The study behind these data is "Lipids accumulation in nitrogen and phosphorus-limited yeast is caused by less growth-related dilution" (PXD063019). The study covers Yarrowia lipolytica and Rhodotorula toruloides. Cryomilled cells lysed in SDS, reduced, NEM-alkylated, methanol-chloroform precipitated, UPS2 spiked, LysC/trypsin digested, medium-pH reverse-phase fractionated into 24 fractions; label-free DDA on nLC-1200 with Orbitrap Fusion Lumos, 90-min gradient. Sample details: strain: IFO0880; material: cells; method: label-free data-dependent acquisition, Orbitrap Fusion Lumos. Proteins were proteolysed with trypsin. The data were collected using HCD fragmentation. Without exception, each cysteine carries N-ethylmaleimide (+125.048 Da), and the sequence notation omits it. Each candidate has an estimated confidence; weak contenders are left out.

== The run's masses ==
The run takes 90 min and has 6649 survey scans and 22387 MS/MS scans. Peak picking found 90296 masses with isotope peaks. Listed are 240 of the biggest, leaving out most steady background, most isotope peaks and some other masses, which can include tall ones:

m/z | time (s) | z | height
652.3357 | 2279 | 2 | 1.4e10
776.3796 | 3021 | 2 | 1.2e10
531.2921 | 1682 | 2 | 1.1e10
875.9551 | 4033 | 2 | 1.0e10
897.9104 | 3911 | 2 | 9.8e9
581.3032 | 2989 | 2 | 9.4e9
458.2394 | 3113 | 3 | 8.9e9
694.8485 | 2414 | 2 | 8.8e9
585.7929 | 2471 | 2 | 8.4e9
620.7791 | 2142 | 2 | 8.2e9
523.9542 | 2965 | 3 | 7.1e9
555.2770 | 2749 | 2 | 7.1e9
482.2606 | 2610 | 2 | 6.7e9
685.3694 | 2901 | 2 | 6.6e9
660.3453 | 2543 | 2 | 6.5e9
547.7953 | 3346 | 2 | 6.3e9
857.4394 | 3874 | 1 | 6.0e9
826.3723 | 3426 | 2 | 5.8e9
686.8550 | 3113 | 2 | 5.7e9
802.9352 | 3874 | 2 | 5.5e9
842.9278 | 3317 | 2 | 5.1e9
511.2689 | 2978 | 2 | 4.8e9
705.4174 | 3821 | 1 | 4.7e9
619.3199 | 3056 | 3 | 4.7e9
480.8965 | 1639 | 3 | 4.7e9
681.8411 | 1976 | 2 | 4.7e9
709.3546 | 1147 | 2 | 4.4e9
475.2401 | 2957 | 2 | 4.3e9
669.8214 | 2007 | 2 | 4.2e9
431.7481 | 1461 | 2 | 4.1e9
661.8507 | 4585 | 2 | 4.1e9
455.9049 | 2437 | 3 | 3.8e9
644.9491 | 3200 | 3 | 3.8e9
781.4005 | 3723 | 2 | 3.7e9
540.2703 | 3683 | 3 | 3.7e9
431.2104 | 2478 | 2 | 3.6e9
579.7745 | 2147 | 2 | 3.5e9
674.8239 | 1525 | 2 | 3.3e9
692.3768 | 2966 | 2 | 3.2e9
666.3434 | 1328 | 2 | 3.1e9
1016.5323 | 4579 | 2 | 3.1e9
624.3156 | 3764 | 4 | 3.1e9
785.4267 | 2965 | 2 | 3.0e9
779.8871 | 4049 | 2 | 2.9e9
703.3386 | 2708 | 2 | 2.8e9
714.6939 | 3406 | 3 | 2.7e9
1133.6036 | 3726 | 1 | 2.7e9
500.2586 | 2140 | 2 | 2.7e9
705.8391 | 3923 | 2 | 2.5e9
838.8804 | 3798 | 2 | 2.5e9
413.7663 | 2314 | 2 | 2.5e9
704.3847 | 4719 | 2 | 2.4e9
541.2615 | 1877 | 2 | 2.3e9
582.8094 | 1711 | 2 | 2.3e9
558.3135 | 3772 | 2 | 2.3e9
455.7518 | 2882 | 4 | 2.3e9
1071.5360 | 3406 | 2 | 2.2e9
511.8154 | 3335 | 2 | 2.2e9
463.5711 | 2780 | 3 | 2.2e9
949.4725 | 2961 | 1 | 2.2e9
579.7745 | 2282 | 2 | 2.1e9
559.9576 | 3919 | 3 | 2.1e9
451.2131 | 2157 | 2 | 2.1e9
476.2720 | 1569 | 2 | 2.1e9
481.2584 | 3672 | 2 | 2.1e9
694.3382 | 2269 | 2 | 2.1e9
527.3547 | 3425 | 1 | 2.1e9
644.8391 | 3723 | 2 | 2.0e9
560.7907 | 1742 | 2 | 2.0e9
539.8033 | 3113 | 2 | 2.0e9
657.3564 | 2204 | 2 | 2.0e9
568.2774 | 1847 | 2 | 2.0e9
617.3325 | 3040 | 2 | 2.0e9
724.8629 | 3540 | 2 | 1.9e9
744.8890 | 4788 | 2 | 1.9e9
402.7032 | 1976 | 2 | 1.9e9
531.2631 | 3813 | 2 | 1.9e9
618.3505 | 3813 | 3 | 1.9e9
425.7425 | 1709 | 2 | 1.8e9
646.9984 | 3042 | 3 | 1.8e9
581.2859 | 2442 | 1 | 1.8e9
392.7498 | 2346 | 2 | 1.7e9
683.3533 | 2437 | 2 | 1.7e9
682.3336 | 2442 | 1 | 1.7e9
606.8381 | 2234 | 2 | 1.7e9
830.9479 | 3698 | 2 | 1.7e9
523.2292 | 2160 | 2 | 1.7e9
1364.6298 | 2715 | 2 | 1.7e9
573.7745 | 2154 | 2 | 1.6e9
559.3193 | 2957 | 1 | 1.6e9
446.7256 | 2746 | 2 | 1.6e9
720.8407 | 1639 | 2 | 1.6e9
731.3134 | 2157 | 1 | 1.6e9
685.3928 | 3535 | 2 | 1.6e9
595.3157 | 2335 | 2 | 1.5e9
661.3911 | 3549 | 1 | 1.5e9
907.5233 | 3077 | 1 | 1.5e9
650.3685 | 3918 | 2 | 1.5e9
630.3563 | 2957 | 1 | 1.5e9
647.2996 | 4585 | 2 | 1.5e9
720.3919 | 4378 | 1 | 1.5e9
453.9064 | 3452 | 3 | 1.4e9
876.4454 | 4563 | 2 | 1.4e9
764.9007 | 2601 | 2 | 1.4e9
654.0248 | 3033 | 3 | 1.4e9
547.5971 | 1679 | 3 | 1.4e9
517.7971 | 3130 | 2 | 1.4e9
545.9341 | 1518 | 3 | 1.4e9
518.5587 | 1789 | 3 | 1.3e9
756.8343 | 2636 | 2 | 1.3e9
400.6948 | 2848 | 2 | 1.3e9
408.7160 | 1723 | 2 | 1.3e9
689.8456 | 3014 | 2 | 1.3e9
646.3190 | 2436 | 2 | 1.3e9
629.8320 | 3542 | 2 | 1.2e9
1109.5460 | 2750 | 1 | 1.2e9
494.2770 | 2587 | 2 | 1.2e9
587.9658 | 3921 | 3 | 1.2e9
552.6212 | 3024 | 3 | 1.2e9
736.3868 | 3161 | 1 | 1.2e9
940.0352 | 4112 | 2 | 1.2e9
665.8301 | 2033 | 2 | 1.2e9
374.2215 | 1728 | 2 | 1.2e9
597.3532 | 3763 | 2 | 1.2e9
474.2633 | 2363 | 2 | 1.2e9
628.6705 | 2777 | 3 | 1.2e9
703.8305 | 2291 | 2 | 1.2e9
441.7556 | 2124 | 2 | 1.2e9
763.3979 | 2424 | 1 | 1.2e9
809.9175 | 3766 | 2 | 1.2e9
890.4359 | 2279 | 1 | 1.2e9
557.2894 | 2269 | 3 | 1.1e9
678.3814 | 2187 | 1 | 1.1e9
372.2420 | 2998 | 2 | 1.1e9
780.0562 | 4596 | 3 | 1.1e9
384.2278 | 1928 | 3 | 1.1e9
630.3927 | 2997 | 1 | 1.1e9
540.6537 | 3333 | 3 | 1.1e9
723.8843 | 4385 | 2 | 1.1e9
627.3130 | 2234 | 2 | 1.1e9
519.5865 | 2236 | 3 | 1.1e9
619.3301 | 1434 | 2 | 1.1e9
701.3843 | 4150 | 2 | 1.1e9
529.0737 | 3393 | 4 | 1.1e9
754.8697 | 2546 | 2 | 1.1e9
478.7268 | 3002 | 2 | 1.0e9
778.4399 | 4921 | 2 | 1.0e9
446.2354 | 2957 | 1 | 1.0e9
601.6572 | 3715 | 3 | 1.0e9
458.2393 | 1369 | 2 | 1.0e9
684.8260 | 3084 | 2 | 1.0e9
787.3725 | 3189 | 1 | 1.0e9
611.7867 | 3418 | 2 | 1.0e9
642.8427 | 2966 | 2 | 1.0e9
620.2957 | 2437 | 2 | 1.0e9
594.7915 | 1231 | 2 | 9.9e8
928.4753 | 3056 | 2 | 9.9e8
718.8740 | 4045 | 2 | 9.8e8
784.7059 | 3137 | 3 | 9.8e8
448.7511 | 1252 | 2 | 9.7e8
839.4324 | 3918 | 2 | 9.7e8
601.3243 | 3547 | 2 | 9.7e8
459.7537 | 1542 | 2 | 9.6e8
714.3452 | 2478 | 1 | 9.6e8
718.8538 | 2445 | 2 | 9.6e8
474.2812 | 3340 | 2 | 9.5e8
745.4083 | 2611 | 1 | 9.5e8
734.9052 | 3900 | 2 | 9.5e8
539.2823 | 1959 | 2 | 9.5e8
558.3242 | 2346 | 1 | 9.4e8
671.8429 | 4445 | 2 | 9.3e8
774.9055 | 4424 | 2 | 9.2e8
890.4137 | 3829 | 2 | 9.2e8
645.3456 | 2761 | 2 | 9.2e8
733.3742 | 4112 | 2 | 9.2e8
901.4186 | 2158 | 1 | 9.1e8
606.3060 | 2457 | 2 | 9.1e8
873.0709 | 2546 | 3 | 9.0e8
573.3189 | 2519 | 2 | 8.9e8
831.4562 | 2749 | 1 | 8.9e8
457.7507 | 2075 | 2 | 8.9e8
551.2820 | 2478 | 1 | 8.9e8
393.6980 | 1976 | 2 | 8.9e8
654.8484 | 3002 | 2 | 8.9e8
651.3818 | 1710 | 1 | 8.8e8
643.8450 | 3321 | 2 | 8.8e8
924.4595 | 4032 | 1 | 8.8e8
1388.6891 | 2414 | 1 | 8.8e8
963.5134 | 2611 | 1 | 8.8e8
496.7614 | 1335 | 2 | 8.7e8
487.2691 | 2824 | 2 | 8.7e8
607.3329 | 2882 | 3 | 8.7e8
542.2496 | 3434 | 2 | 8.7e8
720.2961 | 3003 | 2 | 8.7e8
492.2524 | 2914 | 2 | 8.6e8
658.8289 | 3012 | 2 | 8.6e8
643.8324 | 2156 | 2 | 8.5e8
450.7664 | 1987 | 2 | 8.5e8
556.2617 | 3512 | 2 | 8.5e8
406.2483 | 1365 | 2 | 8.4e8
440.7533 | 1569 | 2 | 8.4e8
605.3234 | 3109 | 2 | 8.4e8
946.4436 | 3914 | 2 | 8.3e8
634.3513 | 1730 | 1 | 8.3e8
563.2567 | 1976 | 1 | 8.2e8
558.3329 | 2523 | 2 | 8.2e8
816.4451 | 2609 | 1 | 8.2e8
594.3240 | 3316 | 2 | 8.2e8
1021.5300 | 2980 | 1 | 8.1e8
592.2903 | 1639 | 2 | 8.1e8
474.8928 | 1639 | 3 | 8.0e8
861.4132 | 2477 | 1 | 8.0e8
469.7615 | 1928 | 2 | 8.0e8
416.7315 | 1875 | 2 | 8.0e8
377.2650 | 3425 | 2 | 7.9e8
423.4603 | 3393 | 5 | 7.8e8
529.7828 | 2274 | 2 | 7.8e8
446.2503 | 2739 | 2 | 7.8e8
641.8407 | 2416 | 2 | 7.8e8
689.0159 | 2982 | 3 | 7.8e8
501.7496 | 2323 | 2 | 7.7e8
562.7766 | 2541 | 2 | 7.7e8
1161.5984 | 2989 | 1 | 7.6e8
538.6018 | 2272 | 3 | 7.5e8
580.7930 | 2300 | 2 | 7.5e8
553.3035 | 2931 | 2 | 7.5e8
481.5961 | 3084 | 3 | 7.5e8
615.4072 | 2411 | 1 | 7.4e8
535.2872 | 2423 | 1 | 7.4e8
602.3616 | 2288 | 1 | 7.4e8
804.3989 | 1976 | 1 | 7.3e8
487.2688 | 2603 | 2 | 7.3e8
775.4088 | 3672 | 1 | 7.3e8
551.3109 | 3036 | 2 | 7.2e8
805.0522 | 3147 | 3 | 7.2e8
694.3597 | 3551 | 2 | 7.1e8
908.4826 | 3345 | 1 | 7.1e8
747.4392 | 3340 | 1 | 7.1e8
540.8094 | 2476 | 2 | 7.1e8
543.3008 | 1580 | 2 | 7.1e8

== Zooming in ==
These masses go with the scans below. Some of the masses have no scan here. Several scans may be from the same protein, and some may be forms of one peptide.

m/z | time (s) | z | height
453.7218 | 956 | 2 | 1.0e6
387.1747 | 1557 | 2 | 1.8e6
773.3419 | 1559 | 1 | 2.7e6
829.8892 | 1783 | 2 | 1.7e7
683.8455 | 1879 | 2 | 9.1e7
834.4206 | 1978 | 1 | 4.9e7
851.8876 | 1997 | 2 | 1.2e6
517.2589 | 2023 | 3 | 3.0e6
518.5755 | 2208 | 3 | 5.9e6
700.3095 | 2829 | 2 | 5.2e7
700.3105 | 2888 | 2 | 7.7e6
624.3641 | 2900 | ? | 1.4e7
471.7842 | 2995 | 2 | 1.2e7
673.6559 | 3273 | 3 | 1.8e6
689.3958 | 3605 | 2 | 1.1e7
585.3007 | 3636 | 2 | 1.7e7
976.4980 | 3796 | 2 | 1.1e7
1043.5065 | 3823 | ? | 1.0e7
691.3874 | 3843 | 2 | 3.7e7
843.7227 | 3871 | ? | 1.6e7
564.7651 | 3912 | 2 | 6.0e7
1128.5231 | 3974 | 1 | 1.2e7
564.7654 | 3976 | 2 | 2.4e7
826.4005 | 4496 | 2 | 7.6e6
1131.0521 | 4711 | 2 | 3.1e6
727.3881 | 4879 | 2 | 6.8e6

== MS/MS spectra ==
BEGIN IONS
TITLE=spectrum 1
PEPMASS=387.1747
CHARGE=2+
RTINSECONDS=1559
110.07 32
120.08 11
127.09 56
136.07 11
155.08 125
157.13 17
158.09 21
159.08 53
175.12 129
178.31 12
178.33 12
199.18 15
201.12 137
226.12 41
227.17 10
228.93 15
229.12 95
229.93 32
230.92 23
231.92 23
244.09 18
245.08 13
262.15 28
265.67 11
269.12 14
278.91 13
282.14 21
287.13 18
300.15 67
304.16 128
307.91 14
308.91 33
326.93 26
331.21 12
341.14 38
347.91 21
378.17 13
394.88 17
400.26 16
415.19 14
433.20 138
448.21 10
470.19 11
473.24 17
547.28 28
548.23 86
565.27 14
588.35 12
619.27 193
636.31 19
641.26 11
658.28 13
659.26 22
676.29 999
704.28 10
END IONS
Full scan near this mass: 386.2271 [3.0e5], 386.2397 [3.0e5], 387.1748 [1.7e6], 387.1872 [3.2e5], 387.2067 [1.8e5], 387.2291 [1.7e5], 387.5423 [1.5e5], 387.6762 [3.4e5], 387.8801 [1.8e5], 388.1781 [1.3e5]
Interpreted peaks: 127.09 = a2, 155.08 = b2, 158.09 = y1-NH3, 175.12 = y1, 226.12 = b3, 244.09 = int(GAD), 245.08 = int(DE), 287.13 = y2-NH3, 304.16 = y2, 341.14 = b4, 378.17 = p-H2O++, 415.19 = y3-H2O, 433.20 = y3, 470.19 = b5, 548.23 = y4, 619.27 = y5, 658.28 = y6-H2O, 659.26 = y6-NH3, 676.29 = y6
Top hit: PGADEER
Confidence: 0.99
From: Uncharacterized protein (FGENESH: predicted gene_9.161, A0A0K3CGW6)

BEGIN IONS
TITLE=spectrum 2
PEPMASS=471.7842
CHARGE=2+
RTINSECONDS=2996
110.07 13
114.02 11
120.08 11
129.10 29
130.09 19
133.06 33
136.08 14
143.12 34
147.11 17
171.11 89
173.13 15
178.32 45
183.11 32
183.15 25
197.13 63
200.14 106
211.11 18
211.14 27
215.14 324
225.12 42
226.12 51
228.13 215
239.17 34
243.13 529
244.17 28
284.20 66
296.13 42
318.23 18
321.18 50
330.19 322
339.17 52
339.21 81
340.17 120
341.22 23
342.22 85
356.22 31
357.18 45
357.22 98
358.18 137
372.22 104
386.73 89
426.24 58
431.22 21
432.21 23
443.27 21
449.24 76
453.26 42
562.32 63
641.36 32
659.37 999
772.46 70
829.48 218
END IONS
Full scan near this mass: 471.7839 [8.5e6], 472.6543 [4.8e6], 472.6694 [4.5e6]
Interpreted peaks: 129.10 = y1-H2O, 130.09 = y1-NH3, 143.12 = a2, 147.11 = y1, 171.11 = b2, 183.15 = int(LP-CO), 211.14 = int(LP), 225.12 = y4++, 284.20 = b3, 321.18 = y3, 330.19 = y6++, 386.73 = y7++, 431.22 = y4-H2O, 432.21 = y4-NH3, 449.24 = y4, 562.32 = y5, 641.36 = y6-H2O, 659.37 = y6, 772.46 = y7, 829.48 = y8
Top hit: LGLPLQSSK
Confidence: 0.99
From: Mitochondrial DNA polymerase catalytic subunit (FGENESH: predicted gene_3.248, A0A0K3CFF8)

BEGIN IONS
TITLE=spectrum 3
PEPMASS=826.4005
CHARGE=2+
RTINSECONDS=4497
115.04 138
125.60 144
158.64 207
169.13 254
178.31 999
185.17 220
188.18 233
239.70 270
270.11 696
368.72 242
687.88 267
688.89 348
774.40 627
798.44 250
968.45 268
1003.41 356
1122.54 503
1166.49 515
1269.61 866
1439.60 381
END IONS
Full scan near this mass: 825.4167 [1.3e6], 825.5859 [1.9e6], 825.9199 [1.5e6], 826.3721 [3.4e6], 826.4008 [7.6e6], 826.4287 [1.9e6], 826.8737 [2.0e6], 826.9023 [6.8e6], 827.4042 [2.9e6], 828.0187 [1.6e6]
Interpreted peaks: 270.11 = b3, 774.40 = y8, 1122.54 = y11, 1269.61 = y12
Top hit: DPGLFNSFPSVASGEK
Confidence: 0.90
From: cyclin-dependent kinase (FGENESH: predicted gene_2.94, A0A0K3C5S3)

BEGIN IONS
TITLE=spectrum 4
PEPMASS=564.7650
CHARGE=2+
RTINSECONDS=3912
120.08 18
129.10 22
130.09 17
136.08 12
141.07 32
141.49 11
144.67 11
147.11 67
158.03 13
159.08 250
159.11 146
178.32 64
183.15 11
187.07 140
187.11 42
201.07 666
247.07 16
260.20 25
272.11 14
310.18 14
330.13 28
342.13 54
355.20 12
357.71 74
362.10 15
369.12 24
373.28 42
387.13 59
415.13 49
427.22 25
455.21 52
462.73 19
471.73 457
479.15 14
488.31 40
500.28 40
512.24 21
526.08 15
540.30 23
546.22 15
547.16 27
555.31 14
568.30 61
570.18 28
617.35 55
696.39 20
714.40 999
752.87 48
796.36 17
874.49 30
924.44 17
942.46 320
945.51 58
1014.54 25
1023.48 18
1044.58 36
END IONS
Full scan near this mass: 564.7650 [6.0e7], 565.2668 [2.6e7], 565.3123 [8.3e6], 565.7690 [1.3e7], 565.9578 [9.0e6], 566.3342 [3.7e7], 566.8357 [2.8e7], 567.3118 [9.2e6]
Interpreted peaks: 129.10 = y1-H2O, 130.09 = y1-NH3, 147.11 = y1, 159.08 = a2, 187.07 = b2, 260.20 = y2, 342.13 = int(PED), 357.71 = y6++, 373.28 = y3, 387.13 = a3, 415.13 = b3, 455.21 = int(PEDL), 462.73 = y7-H2O++, 471.73 = y7++, 488.31 = y4, 568.30 = int(PEDLL), 617.35 = y5, 696.39 = y6-H2O, 714.40 = y6, 942.46 = y7
Top hit: DACPEDLLK
Confidence: 0.99
From: RHTO0S02e14972g1_1 (RHTO0S_02e14972g, A0A061AK10)

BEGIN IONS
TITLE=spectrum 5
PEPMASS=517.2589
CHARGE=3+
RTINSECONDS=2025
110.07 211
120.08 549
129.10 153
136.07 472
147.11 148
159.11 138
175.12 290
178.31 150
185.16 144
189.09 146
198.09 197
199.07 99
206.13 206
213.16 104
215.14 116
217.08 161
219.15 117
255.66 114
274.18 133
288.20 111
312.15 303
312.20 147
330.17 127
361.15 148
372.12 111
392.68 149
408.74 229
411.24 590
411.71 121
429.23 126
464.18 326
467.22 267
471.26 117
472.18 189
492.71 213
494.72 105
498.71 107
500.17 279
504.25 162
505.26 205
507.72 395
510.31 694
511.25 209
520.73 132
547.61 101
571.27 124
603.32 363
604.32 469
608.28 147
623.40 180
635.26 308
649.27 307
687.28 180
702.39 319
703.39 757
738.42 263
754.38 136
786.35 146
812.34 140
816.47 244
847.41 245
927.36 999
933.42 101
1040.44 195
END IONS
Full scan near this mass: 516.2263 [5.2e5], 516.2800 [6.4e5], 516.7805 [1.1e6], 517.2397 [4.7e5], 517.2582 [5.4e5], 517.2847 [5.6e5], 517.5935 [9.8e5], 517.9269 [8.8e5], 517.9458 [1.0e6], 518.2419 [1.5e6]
Interpreted peaks: -
Top hit: unidentified

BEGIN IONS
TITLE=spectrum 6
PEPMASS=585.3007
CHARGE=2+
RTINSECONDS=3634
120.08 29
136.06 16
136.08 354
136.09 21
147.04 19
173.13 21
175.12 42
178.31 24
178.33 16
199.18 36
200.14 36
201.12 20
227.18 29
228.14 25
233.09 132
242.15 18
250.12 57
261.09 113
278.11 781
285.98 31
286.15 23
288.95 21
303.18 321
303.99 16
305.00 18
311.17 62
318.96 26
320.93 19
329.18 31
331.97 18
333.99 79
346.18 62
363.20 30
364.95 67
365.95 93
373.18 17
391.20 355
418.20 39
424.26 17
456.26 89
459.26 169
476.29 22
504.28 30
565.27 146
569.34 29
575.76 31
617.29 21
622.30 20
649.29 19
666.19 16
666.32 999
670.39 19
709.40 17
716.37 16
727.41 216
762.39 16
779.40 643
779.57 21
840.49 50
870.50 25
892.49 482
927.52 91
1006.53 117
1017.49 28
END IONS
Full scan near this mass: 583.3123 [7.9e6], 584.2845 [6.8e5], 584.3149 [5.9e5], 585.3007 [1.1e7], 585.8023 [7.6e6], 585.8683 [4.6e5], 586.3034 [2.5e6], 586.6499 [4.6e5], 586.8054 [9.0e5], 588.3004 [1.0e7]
Interpreted peaks: 120.08 = F immonium, 136.08 = Y immonium, 175.12 = y1, 199.18 = int(LI-CO), 200.14 = int(NL-CO), 227.18 = int(LI), 228.14 = int(NL), 250.12 = a2, 261.09 = b2-NH3, 278.11 = b2, 286.15 = y2-NH3, 303.18 = y2, 363.20 = a3, 373.18 = b3-H2O, 391.20 = b3, 418.20 = y3, 476.29 = a4, 504.28 = b4, 565.27 = y4, 649.29 = y5-NH3, 666.32 = y5, 779.40 = y6, 892.49 = y7, 1006.53 = y8
Top hit: YNLITFDQR
Confidence: 0.99
From: Alpha/Beta hydrolase fold (FGENESH: predicted gene_2.626, A0A0K3CEH3)

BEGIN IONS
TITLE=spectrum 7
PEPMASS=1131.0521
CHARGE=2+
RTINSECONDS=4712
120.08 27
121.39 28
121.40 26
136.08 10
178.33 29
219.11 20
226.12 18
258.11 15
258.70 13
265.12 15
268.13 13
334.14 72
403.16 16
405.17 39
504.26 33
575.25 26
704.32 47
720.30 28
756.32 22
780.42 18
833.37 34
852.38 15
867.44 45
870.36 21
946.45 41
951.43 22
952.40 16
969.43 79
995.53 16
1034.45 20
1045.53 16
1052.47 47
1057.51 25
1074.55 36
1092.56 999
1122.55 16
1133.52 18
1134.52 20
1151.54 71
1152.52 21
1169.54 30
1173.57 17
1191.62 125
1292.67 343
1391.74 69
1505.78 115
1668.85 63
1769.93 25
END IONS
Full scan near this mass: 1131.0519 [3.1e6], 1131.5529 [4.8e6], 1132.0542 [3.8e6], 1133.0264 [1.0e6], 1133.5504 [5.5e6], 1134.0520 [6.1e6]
Interpreted peaks: 120.08 = F immonium, 136.08 = Y immonium, 219.11 = b2, 226.12 = int(PQ), 258.11 = int(ADA), 265.12 = int(TY), 334.14 = b3, 405.17 = b4, 504.26 = y4, 575.25 = b6-H2O, 704.32 = int(PQSYLD), 756.32 = b7, 867.44 = y7, 870.36 = b8, 951.43 = b9-H2O, 952.40 = b9-NH3, 969.43 = b9, 1052.47 = b10-H2O, 1057.51 = y19++, 1074.55 = y9-H2O, 1092.56 = y9, 1122.55 = p-NH3++, 1151.54 = b11-H2O, 1152.52 = b11-NH3, 1169.54 = b11, 1191.62 = y10, 1292.67 = y11, 1391.74 = y12, 1505.78 = y13, 1668.85 = y14
Top hit: FADASTYNVTVPQSYLDELK
Confidence: 0.99
From: Alpha/Beta hydrolase fold (FGENESH: predicted gene_2.626, A0A0K3CEH3)

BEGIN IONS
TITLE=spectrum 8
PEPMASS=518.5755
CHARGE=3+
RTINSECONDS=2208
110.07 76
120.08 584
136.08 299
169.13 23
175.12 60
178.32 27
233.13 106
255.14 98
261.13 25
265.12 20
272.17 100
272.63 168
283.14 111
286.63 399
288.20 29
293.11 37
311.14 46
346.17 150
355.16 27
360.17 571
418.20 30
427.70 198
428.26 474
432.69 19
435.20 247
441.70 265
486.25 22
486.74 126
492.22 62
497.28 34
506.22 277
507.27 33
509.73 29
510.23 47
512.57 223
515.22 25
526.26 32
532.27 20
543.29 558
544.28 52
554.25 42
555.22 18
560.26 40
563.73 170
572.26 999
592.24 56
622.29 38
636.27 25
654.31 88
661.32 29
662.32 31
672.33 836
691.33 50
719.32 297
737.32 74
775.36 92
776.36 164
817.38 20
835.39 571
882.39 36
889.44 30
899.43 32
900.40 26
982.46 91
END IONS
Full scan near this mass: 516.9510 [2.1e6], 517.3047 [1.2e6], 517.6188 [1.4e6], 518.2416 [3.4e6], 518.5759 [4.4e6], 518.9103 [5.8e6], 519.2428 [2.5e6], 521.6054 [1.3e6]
Interpreted peaks: 110.07 = H immonium, 120.08 = F immonium, 136.08 = Y immonium, 175.12 = y1, 255.14 = y2-NH3, 265.12 = int(YE-CO), 272.17 = y2, 283.14 = int(FY-CO), 286.63 = b4++, 293.11 = int(YE), 311.14 = int(FY), 360.17 = b5++, 418.20 = y7++, 428.26 = y4, 432.69 = b6-H2O++, 435.20 = b3, 441.70 = b6++, 506.22 = b7++, 512.57 = p-H2O+++, 526.26 = y5-NH3, 543.29 = y5, 554.25 = b4-H2O, 560.26 = y9++, 563.73 = b8++, 572.26 = b4, 592.24 = b9++, 672.33 = y6, 691.33 = a5, 719.32 = b5, 817.38 = y7-H2O, 835.39 = y7, 882.39 = b6, 982.46 = y8
Top hit: RYDHFYEN(deam)GVPR
Confidence: 0.99
From: BY PROTMAP: gi|472581364|gb|EMS19103.1| DnaJ family protein [Rhodosporidium toruloides NP11] gi|647395449|emb|CDR36869.1| RHTO0S02e07910g1_1 [Rhodosporidium toruloides] (FGENESH: predicted gene_8.242, A0A0K3CMW5)

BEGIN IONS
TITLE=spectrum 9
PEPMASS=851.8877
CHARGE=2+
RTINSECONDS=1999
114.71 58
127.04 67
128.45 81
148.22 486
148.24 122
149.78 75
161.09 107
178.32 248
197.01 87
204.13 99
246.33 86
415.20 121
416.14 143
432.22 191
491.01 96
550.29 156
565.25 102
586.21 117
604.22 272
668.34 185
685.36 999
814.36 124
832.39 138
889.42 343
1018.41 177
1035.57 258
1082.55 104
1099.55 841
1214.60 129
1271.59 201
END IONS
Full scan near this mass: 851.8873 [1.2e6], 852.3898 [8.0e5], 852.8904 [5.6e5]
Interpreted peaks: 161.09 = a2, 204.13 = y2, 415.20 = y4-NH3, 416.14 = int(DQGD), 432.22 = y4, 550.29 = y11++, 586.21 = b6-H2O, 604.22 = b6, 668.34 = y7-NH3, 685.36 = y7, 814.36 = b8, 832.39 = y8, 889.42 = y9, 1018.41 = b10, 1035.57 = y11-CH4SO, 1099.55 = y11
Top hit: TSDQGDPLGM(ox)PGVNNGK
Confidence: 0.99
From: BY PROTMAP: gi|472581364|gb|EMS19103.1| DnaJ family protein [Rhodosporidium toruloides NP11] gi|647395449|emb|CDR36869.1| RHTO0S02e07910g1_1 [Rhodosporidium toruloides] (FGENESH: predicted gene_8.242, A0A0K3CMW5)

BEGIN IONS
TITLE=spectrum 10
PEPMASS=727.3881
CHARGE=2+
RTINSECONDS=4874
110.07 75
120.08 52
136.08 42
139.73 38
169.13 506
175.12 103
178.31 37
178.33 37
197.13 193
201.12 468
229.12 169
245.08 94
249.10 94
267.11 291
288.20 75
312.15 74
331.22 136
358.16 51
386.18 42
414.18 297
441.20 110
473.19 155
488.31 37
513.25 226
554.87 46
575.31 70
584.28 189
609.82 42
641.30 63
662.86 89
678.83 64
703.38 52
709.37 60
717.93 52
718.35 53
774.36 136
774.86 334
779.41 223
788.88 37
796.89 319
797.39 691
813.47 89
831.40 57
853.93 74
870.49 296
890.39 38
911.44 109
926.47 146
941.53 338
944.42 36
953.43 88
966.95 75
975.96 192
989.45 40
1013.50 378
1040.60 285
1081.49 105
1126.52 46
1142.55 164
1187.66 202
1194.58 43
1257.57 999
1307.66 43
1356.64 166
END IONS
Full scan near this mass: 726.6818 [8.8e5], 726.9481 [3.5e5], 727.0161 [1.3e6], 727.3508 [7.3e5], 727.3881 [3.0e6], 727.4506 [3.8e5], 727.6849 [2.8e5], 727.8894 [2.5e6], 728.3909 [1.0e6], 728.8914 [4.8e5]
Interpreted peaks: 110.07 = H immonium, 120.08 = F immonium, 249.10 = b2-H2O, 267.11 = b2, 312.15 = b6-H2O++, 386.18 = a3, 414.18 = b3, 441.20 = int(PIDD), 488.31 = y4, 513.25 = b4, 584.28 = b5, 641.30 = b6, 662.86 = y12++, 813.47 = y7, 870.49 = y8, 941.53 = y9, 1040.60 = y10, 1081.49 = b10, 1187.66 = y11, 1194.58 = b11, 1307.66 = b12
Top hit: (ac)-SHFVAGPIDDILK
Confidence: 0.99
From: Cytochrome P450 (AAT19DRAFT_10304, A0A2T0A0A8)

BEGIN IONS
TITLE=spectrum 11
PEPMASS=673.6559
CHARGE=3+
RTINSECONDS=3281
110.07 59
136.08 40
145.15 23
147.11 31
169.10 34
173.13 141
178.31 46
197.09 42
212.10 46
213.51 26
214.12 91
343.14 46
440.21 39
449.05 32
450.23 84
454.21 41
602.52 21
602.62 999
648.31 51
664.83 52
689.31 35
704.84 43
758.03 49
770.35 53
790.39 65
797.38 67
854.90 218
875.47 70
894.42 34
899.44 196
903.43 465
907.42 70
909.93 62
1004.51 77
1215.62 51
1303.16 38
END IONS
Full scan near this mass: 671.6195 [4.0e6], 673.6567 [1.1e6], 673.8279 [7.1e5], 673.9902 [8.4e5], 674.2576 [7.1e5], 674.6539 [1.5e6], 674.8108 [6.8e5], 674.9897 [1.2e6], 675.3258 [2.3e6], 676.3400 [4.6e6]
Interpreted peaks: 110.07 = H immonium, 197.09 = b2-NH3, 214.12 = b2, 450.23 = y8++, 602.62 = y18+++, 648.31 = y12++, 689.31 = y6, 704.84 = y13++, 797.38 = y16++, 854.90 = y17++, 894.42 = y18-H2O++, 899.44 = y8, 903.43 = y18++
Top hit: VNPN(deam)GGAIAMGHPLGCTGAR
Confidence: 0.90
From: RHTO0S02e14972g1_1 (RHTO0S_02e14972g, A0A061AK10)

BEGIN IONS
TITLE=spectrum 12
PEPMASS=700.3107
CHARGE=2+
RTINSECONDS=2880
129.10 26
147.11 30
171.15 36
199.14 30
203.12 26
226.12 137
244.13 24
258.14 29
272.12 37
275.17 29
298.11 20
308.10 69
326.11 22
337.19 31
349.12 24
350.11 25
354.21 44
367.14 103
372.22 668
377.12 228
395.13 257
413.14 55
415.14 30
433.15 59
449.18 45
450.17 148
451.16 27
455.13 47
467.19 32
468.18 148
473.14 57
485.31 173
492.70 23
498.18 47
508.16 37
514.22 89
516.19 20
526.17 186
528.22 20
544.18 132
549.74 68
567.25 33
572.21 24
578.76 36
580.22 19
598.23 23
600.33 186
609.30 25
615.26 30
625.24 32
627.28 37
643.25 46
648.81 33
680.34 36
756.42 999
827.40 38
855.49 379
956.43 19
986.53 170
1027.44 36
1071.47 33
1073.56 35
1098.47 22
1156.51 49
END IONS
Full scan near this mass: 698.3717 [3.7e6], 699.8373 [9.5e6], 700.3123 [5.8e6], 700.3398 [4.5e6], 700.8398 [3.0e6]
Interpreted peaks: 609.30 = y5, 680.34 = y6, 827.40 = y7, 1071.47 = y9
Top hit: EAQDEFAAESFR
Confidence: 0.90
From: RHTO0S02e14972g1_1 (RHTO0S_02e14972g, A0A061AK10)

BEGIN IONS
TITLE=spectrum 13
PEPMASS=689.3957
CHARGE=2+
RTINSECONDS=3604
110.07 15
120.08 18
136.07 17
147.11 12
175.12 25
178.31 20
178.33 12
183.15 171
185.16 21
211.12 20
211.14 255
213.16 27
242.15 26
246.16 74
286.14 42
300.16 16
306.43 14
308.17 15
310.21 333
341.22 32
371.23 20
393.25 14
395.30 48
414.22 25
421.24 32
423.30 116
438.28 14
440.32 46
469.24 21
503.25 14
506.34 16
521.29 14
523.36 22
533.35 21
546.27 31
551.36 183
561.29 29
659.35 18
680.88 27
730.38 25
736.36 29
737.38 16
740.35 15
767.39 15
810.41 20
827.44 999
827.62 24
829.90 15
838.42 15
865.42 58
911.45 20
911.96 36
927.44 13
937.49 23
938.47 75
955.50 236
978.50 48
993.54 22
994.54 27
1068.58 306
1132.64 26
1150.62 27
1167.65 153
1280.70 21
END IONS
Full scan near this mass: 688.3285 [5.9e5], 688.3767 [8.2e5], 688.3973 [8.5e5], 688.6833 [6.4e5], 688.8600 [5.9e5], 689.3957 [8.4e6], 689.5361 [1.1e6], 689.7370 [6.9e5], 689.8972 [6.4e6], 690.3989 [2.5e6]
Interpreted peaks: 175.12 = y1, 183.15 = a2, 185.16 = int(LV-CO), 211.14 = b2, 213.16 = int(LV), 242.15 = int(LQ), 246.16 = y2, 310.21 = b3, 341.22 = int(VLQ), 395.30 = a4, 414.22 = y8++, 423.30 = b4, 469.24 = y9-H2O++, 523.36 = a5, 533.35 = b5-H2O, 546.27 = y5, 551.36 = b5, 659.35 = y6, 680.88 = p-NH3++, 730.38 = y7, 810.41 = y8-NH3, 827.44 = y8, 937.49 = y9-H2O, 938.47 = y9-NH3, 955.50 = y9, 1068.58 = y10, 1132.64 = b11, 1150.62 = y11-NH3, 1167.65 = y11
Top hit: PLVLQPALANDAR
Confidence: 0.99
From: Glycosyltransferase family 17 protein (AAT19DRAFT_15336, A0A2T0A6Y4)

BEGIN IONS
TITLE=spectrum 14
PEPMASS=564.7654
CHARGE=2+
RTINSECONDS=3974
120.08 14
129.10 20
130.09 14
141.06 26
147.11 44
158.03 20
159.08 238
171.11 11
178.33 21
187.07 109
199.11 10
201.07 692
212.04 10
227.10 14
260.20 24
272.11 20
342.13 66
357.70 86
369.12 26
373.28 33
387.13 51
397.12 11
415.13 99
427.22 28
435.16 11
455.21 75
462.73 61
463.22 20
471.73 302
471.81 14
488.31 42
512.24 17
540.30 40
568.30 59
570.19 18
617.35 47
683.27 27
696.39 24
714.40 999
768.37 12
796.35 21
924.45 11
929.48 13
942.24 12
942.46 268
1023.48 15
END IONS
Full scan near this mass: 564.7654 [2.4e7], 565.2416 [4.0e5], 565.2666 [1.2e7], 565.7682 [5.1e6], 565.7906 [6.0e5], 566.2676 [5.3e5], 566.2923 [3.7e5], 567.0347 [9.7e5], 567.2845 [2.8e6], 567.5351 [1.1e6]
Same precursor as scan 4. Shared peaks include that scan's y2, y3, y4, y5, y6, y6++, y7 and y7++.
Interpreted peaks: 129.10 = y1-H2O, 130.09 = y1-NH3, 147.11 = y1, 159.08 = a2, 187.07 = b2, 199.11 = int(PE-CO), 227.10 = int(PE), 260.20 = y2, 342.13 = int(PED), 357.70 = y6++, 373.28 = y3, 387.13 = a3, 397.12 = b3-H2O, 415.13 = b3, 455.21 = int(PEDL), 462.73 = y7-H2O++, 463.22 = y7-NH3++, 471.73 = y7++, 488.31 = y4, 568.30 = int(PEDLL), 617.35 = y5, 696.39 = y6-H2O, 714.40 = y6, 924.45 = y7-H2O, 942.46 = y7
Top hit: DACPEDLLK
Confidence: 0.99
From: RHTO0S02e14972g1_1 (RHTO0S_02e14972g, A0A061AK10)

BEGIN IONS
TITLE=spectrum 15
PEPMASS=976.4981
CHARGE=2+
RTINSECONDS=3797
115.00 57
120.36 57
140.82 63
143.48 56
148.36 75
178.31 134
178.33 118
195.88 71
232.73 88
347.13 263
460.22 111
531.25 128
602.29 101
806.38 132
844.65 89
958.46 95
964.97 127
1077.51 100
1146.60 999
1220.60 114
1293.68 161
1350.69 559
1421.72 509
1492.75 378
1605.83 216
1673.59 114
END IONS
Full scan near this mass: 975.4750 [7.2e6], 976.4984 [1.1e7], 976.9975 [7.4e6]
Interpreted peaks: 347.13 = b3, 460.22 = b4, 531.25 = b5, 602.29 = b6, 806.38 = b8, 1146.60 = y11, 1350.69 = y13, 1421.72 = y14, 1492.75 = y15
Top hit: M(ox)AQLAAGFPTTSSIATVNR
Confidence: 0.90
From: RHTO0S02e14972g1_1 (RHTO0S_02e14972g, A0A061AK10)

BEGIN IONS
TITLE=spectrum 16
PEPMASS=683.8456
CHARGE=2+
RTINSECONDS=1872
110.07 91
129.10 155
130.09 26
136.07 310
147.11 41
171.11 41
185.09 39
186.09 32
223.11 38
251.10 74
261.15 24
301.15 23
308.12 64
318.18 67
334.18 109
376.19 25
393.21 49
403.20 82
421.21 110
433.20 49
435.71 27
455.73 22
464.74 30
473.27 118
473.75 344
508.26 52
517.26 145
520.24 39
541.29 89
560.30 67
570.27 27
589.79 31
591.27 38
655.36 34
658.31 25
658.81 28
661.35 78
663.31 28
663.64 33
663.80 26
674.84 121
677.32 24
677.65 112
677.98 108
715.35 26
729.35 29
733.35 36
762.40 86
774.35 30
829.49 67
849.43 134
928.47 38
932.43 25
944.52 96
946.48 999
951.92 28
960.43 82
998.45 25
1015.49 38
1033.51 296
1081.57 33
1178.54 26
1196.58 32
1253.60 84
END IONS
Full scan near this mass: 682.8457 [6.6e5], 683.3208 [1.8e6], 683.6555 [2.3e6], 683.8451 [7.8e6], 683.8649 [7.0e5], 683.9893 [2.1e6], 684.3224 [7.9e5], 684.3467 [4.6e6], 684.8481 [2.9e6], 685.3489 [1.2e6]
Interpreted peaks: 129.10 = y1-H2O, 130.09 = y1-NH3, 136.07 = Y immonium, 147.11 = y1, 171.11 = b2, 185.09 = int(SP), 223.11 = int(YS-CO), 251.10 = int(YS), 308.12 = int(GYS), 334.18 = b3, 393.21 = a4, 403.20 = b4-H2O, 421.21 = b4, 464.74 = y10-H2O++, 473.27 = y5, 473.75 = y10++, 508.26 = y11-H2O++, 517.26 = y11++, 560.30 = y6, 589.79 = y12-H2O++, 661.35 = y7, 674.84 = p-H2O++, 762.40 = y8, 849.43 = y9, 928.47 = y10-H2O, 946.48 = y10, 1015.49 = y11-H2O, 1033.51 = y11, 1196.58 = y12, 1253.60 = y13
Top hit: LGYSPSTTSPSAAK
Confidence: 0.99
From: BY PROTMAP: gi|472581364|gb|EMS19103.1| DnaJ family protein [Rhodosporidium toruloides NP11] gi|647395449|emb|CDR36869.1| RHTO0S02e07910g1_1 [Rhodosporidium toruloides] (FGENESH: predicted gene_8.242, A0A0K3CMW5)

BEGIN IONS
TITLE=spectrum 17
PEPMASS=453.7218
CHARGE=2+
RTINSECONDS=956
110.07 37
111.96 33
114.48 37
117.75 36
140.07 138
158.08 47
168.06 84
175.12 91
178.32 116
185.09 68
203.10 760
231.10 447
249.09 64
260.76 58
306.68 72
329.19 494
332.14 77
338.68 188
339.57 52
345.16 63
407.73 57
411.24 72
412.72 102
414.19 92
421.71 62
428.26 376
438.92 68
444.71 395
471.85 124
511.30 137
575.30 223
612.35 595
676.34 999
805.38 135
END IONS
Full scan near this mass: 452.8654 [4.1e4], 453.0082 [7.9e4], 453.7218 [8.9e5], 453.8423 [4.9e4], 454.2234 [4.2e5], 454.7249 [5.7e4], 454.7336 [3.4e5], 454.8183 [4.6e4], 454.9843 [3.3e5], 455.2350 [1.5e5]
Interpreted peaks: 175.12 = y1, 203.10 = a2, 231.10 = b2, 249.09 = int(TM(ox)), 306.68 = y6-CH4SO++, 329.19 = y3, 332.14 = b3, 338.68 = y6++, 411.24 = y4-NH3, 428.26 = y4, 444.71 = p-H2O++, 511.30 = y5-CH4SO, 575.30 = y5, 612.35 = y6-CH4SO, 676.34 = y6, 805.38 = y7
Top hit: TETM(ox)VGPR
Confidence: 0.90
From: Zinc finger CHCC-type domain-containing protein (AAT19DRAFT_12543, A0A2T0AGK6)

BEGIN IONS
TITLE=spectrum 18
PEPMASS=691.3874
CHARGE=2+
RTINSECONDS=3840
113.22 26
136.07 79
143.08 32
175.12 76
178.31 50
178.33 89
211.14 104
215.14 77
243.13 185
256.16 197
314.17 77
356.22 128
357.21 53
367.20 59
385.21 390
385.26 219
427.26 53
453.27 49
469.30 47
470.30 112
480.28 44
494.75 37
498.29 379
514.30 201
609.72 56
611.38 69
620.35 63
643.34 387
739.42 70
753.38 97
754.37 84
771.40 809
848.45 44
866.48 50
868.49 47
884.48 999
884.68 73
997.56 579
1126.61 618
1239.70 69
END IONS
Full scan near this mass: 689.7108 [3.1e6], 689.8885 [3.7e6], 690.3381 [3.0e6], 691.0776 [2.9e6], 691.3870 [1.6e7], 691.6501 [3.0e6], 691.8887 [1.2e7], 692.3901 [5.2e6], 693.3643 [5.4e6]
Interpreted peaks: 143.08 = b2, 175.12 = y1, 211.14 = int(PI), 215.14 = int(IE-CO), 243.13 = int(IE), 256.16 = b3, 314.17 = int(AIE), 356.22 = int(IEL), 357.21 = a4, 367.20 = b4-H2O, 385.21 = b4, 385.26 = y3, 427.26 = int(AIEL), 469.30 = int(IELI), 470.30 = a5, 480.28 = b5-H2O, 498.29 = b5, 514.30 = y4, 611.38 = b6, 620.35 = y10++, 643.34 = y5, 753.38 = y6-H2O, 754.37 = y6-NH3, 771.40 = y6, 866.48 = y7-H2O, 868.49 = b8, 884.48 = y7, 997.56 = y8, 1126.61 = y9, 1239.70 = y10
Top hit: AAIELIQEEPIR
Confidence: 0.99
From: Zinc finger CHCC-type domain-containing protein (AAT19DRAFT_12543, A0A2T0AGK6)

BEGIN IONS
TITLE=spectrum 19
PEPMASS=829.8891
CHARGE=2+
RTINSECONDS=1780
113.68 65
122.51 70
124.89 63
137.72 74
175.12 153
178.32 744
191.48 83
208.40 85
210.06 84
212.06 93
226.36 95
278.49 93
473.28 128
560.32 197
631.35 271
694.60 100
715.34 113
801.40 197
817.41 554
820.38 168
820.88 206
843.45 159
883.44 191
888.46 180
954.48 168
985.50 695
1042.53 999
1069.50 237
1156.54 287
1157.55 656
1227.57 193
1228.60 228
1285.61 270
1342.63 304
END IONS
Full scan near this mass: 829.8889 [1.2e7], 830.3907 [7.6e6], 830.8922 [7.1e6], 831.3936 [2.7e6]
Interpreted peaks: 175.12 = y1, 473.28 = y5, 560.32 = y6, 631.35 = y7, 715.34 = y17++, 817.41 = y9, 820.88 = p-H2O++, 888.46 = y10, 985.50 = y11, 1042.53 = y12, 1157.55 = y13, 1228.60 = y14, 1285.61 = y15, 1342.63 = y16
Top hit: ASASGGADGPAGEASGGLAR
Confidence: 0.99
From: Cyclin-like domain-containing protein (FGENESH: predicted gene_7.445, A0A0K3CEQ2)

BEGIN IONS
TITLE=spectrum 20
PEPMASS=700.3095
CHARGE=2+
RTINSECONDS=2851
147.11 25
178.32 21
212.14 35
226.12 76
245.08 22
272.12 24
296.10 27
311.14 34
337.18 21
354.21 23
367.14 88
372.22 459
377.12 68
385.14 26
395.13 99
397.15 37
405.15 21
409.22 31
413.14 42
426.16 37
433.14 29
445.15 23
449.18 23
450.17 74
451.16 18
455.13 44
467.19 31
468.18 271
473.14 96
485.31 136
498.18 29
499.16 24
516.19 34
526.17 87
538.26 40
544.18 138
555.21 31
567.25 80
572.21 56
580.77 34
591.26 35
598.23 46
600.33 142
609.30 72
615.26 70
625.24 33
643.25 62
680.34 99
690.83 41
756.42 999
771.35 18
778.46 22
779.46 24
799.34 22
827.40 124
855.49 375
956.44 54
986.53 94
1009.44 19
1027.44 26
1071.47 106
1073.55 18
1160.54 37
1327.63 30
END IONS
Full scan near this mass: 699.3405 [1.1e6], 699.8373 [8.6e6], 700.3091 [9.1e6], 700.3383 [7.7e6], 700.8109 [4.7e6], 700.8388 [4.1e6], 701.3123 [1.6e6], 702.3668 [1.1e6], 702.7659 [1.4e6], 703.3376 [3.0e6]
The same precursor as scan 12 and at about the same time. Recurring here: that scan's y5, y6, y7 and y9.
Interpreted peaks: 311.14 = b3-H2O, 409.22 = y3, 426.16 = b4-H2O, 538.26 = y4, 555.21 = b5-H2O, 591.26 = y10-H2O++, 609.30 = y5, 680.34 = y6, 827.40 = y7, 956.44 = y8, 1071.47 = y9
Top hit: EAQDEFAAESFR
Confidence: 0.90
From: RHTO0S02e14972g1_1 (RHTO0S_02e14972g, A0A061AK10)

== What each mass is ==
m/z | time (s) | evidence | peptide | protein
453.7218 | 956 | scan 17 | TETM(ox)VGPR | Zinc finger CHCC-type domain-containing protein (A0A2T0AGK6)
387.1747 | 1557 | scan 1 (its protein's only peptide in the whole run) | PGADEER | Uncharacterized protein (A0A0K3CGW6) (rests on one peptide)
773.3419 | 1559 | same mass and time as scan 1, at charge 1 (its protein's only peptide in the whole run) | PGADEER | Uncharacterized protein (A0A0K3CGW6) (rests on one peptide)
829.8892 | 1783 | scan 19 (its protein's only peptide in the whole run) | ASASGGADGPAGEASGGLAR | Cyclin-like domain-containing protein (A0A0K3CEQ2) (rests on one peptide)
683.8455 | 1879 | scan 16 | LGYSPSTTSPSAAK | BY PROTMAP: gi|472581364|gb|EMS19103.1| DnaJ family protein [Rhodosporidium toruloides NP11] gi|647395449|emb|CDR36869.1| RHTO0S02e07910g1_1 [Rhodosporidium toruloides] (A0A0K3CMW5)
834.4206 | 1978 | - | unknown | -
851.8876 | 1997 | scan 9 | TSDQGDPLGM(ox)PGVNNGK | BY PROTMAP: gi|472581364|gb|EMS19103.1| DnaJ family protein [Rhodosporidium toruloides NP11] gi|647395449|emb|CDR36869.1| RHTO0S02e07910g1_1 [Rhodosporidium toruloides] (A0A0K3CMW5)
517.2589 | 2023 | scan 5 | unknown | -
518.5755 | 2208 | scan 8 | RYDHFYEN(deam)GVPR | BY PROTMAP: gi|472581364|gb|EMS19103.1| DnaJ family protein [Rhodosporidium toruloides NP11] gi|647395449|emb|CDR36869.1| RHTO0S02e07910g1_1 [Rhodosporidium toruloides] (A0A0K3CMW5)
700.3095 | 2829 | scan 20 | EAQDEFAAESFR | RHTO0S02e14972g1_1 (A0A061AK10)
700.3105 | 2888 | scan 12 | EAQDEFAAESFR | RHTO0S02e14972g1_1 (A0A061AK10)
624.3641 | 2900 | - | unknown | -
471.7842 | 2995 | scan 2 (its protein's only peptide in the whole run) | LGLPLQSSK | Mitochondrial DNA polymerase catalytic subunit (A0A0K3CFF8) (rests on one peptide)
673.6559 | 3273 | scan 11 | VNPN(deam)GGAIAMGHPLGCTGAR | RHTO0S02e14972g1_1 (A0A061AK10)
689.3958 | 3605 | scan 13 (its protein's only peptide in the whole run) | PLVLQPALANDAR | Glycosyltransferase family 17 protein (A0A2T0A6Y4) (rests on one peptide)
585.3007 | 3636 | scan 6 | YNLITFDQR | Alpha/Beta hydrolase fold (A0A0K3CEH3)
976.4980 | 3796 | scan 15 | M(ox)AQLAAGFPTTSSIATVNR | RHTO0S02e14972g1_1 (A0A061AK10)
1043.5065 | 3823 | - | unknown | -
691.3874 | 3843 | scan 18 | AAIELIQEEPIR | Zinc finger CHCC-type domain-containing protein (A0A2T0AGK6)
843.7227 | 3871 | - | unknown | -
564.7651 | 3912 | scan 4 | DACPEDLLK | RHTO0S02e14972g1_1 (A0A061AK10)
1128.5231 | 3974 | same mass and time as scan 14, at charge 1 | DACPEDLLK | RHTO0S02e14972g1_1 (A0A061AK10)
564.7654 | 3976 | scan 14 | DACPEDLLK | RHTO0S02e14972g1_1 (A0A061AK10)
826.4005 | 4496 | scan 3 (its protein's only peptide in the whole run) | DPGLFNSFPSVASGEK | cyclin-dependent kinase (A0A0K3C5S3) (rests on one peptide)
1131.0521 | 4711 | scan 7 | FADASTYNVTVPQSYLDELK | Alpha/Beta hydrolase fold (A0A0K3CEH3)
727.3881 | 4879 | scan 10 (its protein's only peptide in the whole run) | (ac)-SHFVAGPIDDILK | Cytochrome P450 (A0A2T0A0A8) (rests on one peptide)

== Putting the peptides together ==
- Scans 4, 11, 12, 14, 15 and 20: 4 peptides of RHTO0S02e14972g1_1 (RHTO0S_02e14972g, A0A061AK10). These scans cover residues 55-63, 100-118, 196-207 and 366-385 of its 422 residues.
- Scans 6 and 7: 2 peptides of Alpha/Beta hydrolase fold (FGENESH: predicted gene_2.626, A0A0K3CEH3). These scans cover residues 127-146 and 243-251 of its 467 residues.
- Scans 8, 9 and 16: 3 peptides of BY PROTMAP: gi|472581364|gb|EMS19103.1| DnaJ family protein [Rhodosporidium toruloides NP11] gi|647395449|emb|CDR36869.1| RHTO0S02e07910g1_1 [Rhodosporidium toruloides] (FGENESH: predicted gene_8.242, A0A0K3CMW5). These scans cover residues 106-117, 191-207 and 258-271 of its 337 residues.
- Scans 17 and 18: 2 peptides of Zinc finger CHCC-type domain-containing protein (AAT19DRAFT_12543, A0A2T0AGK6). These scans cover residues 17-24 and 38-49 of its 194 residues.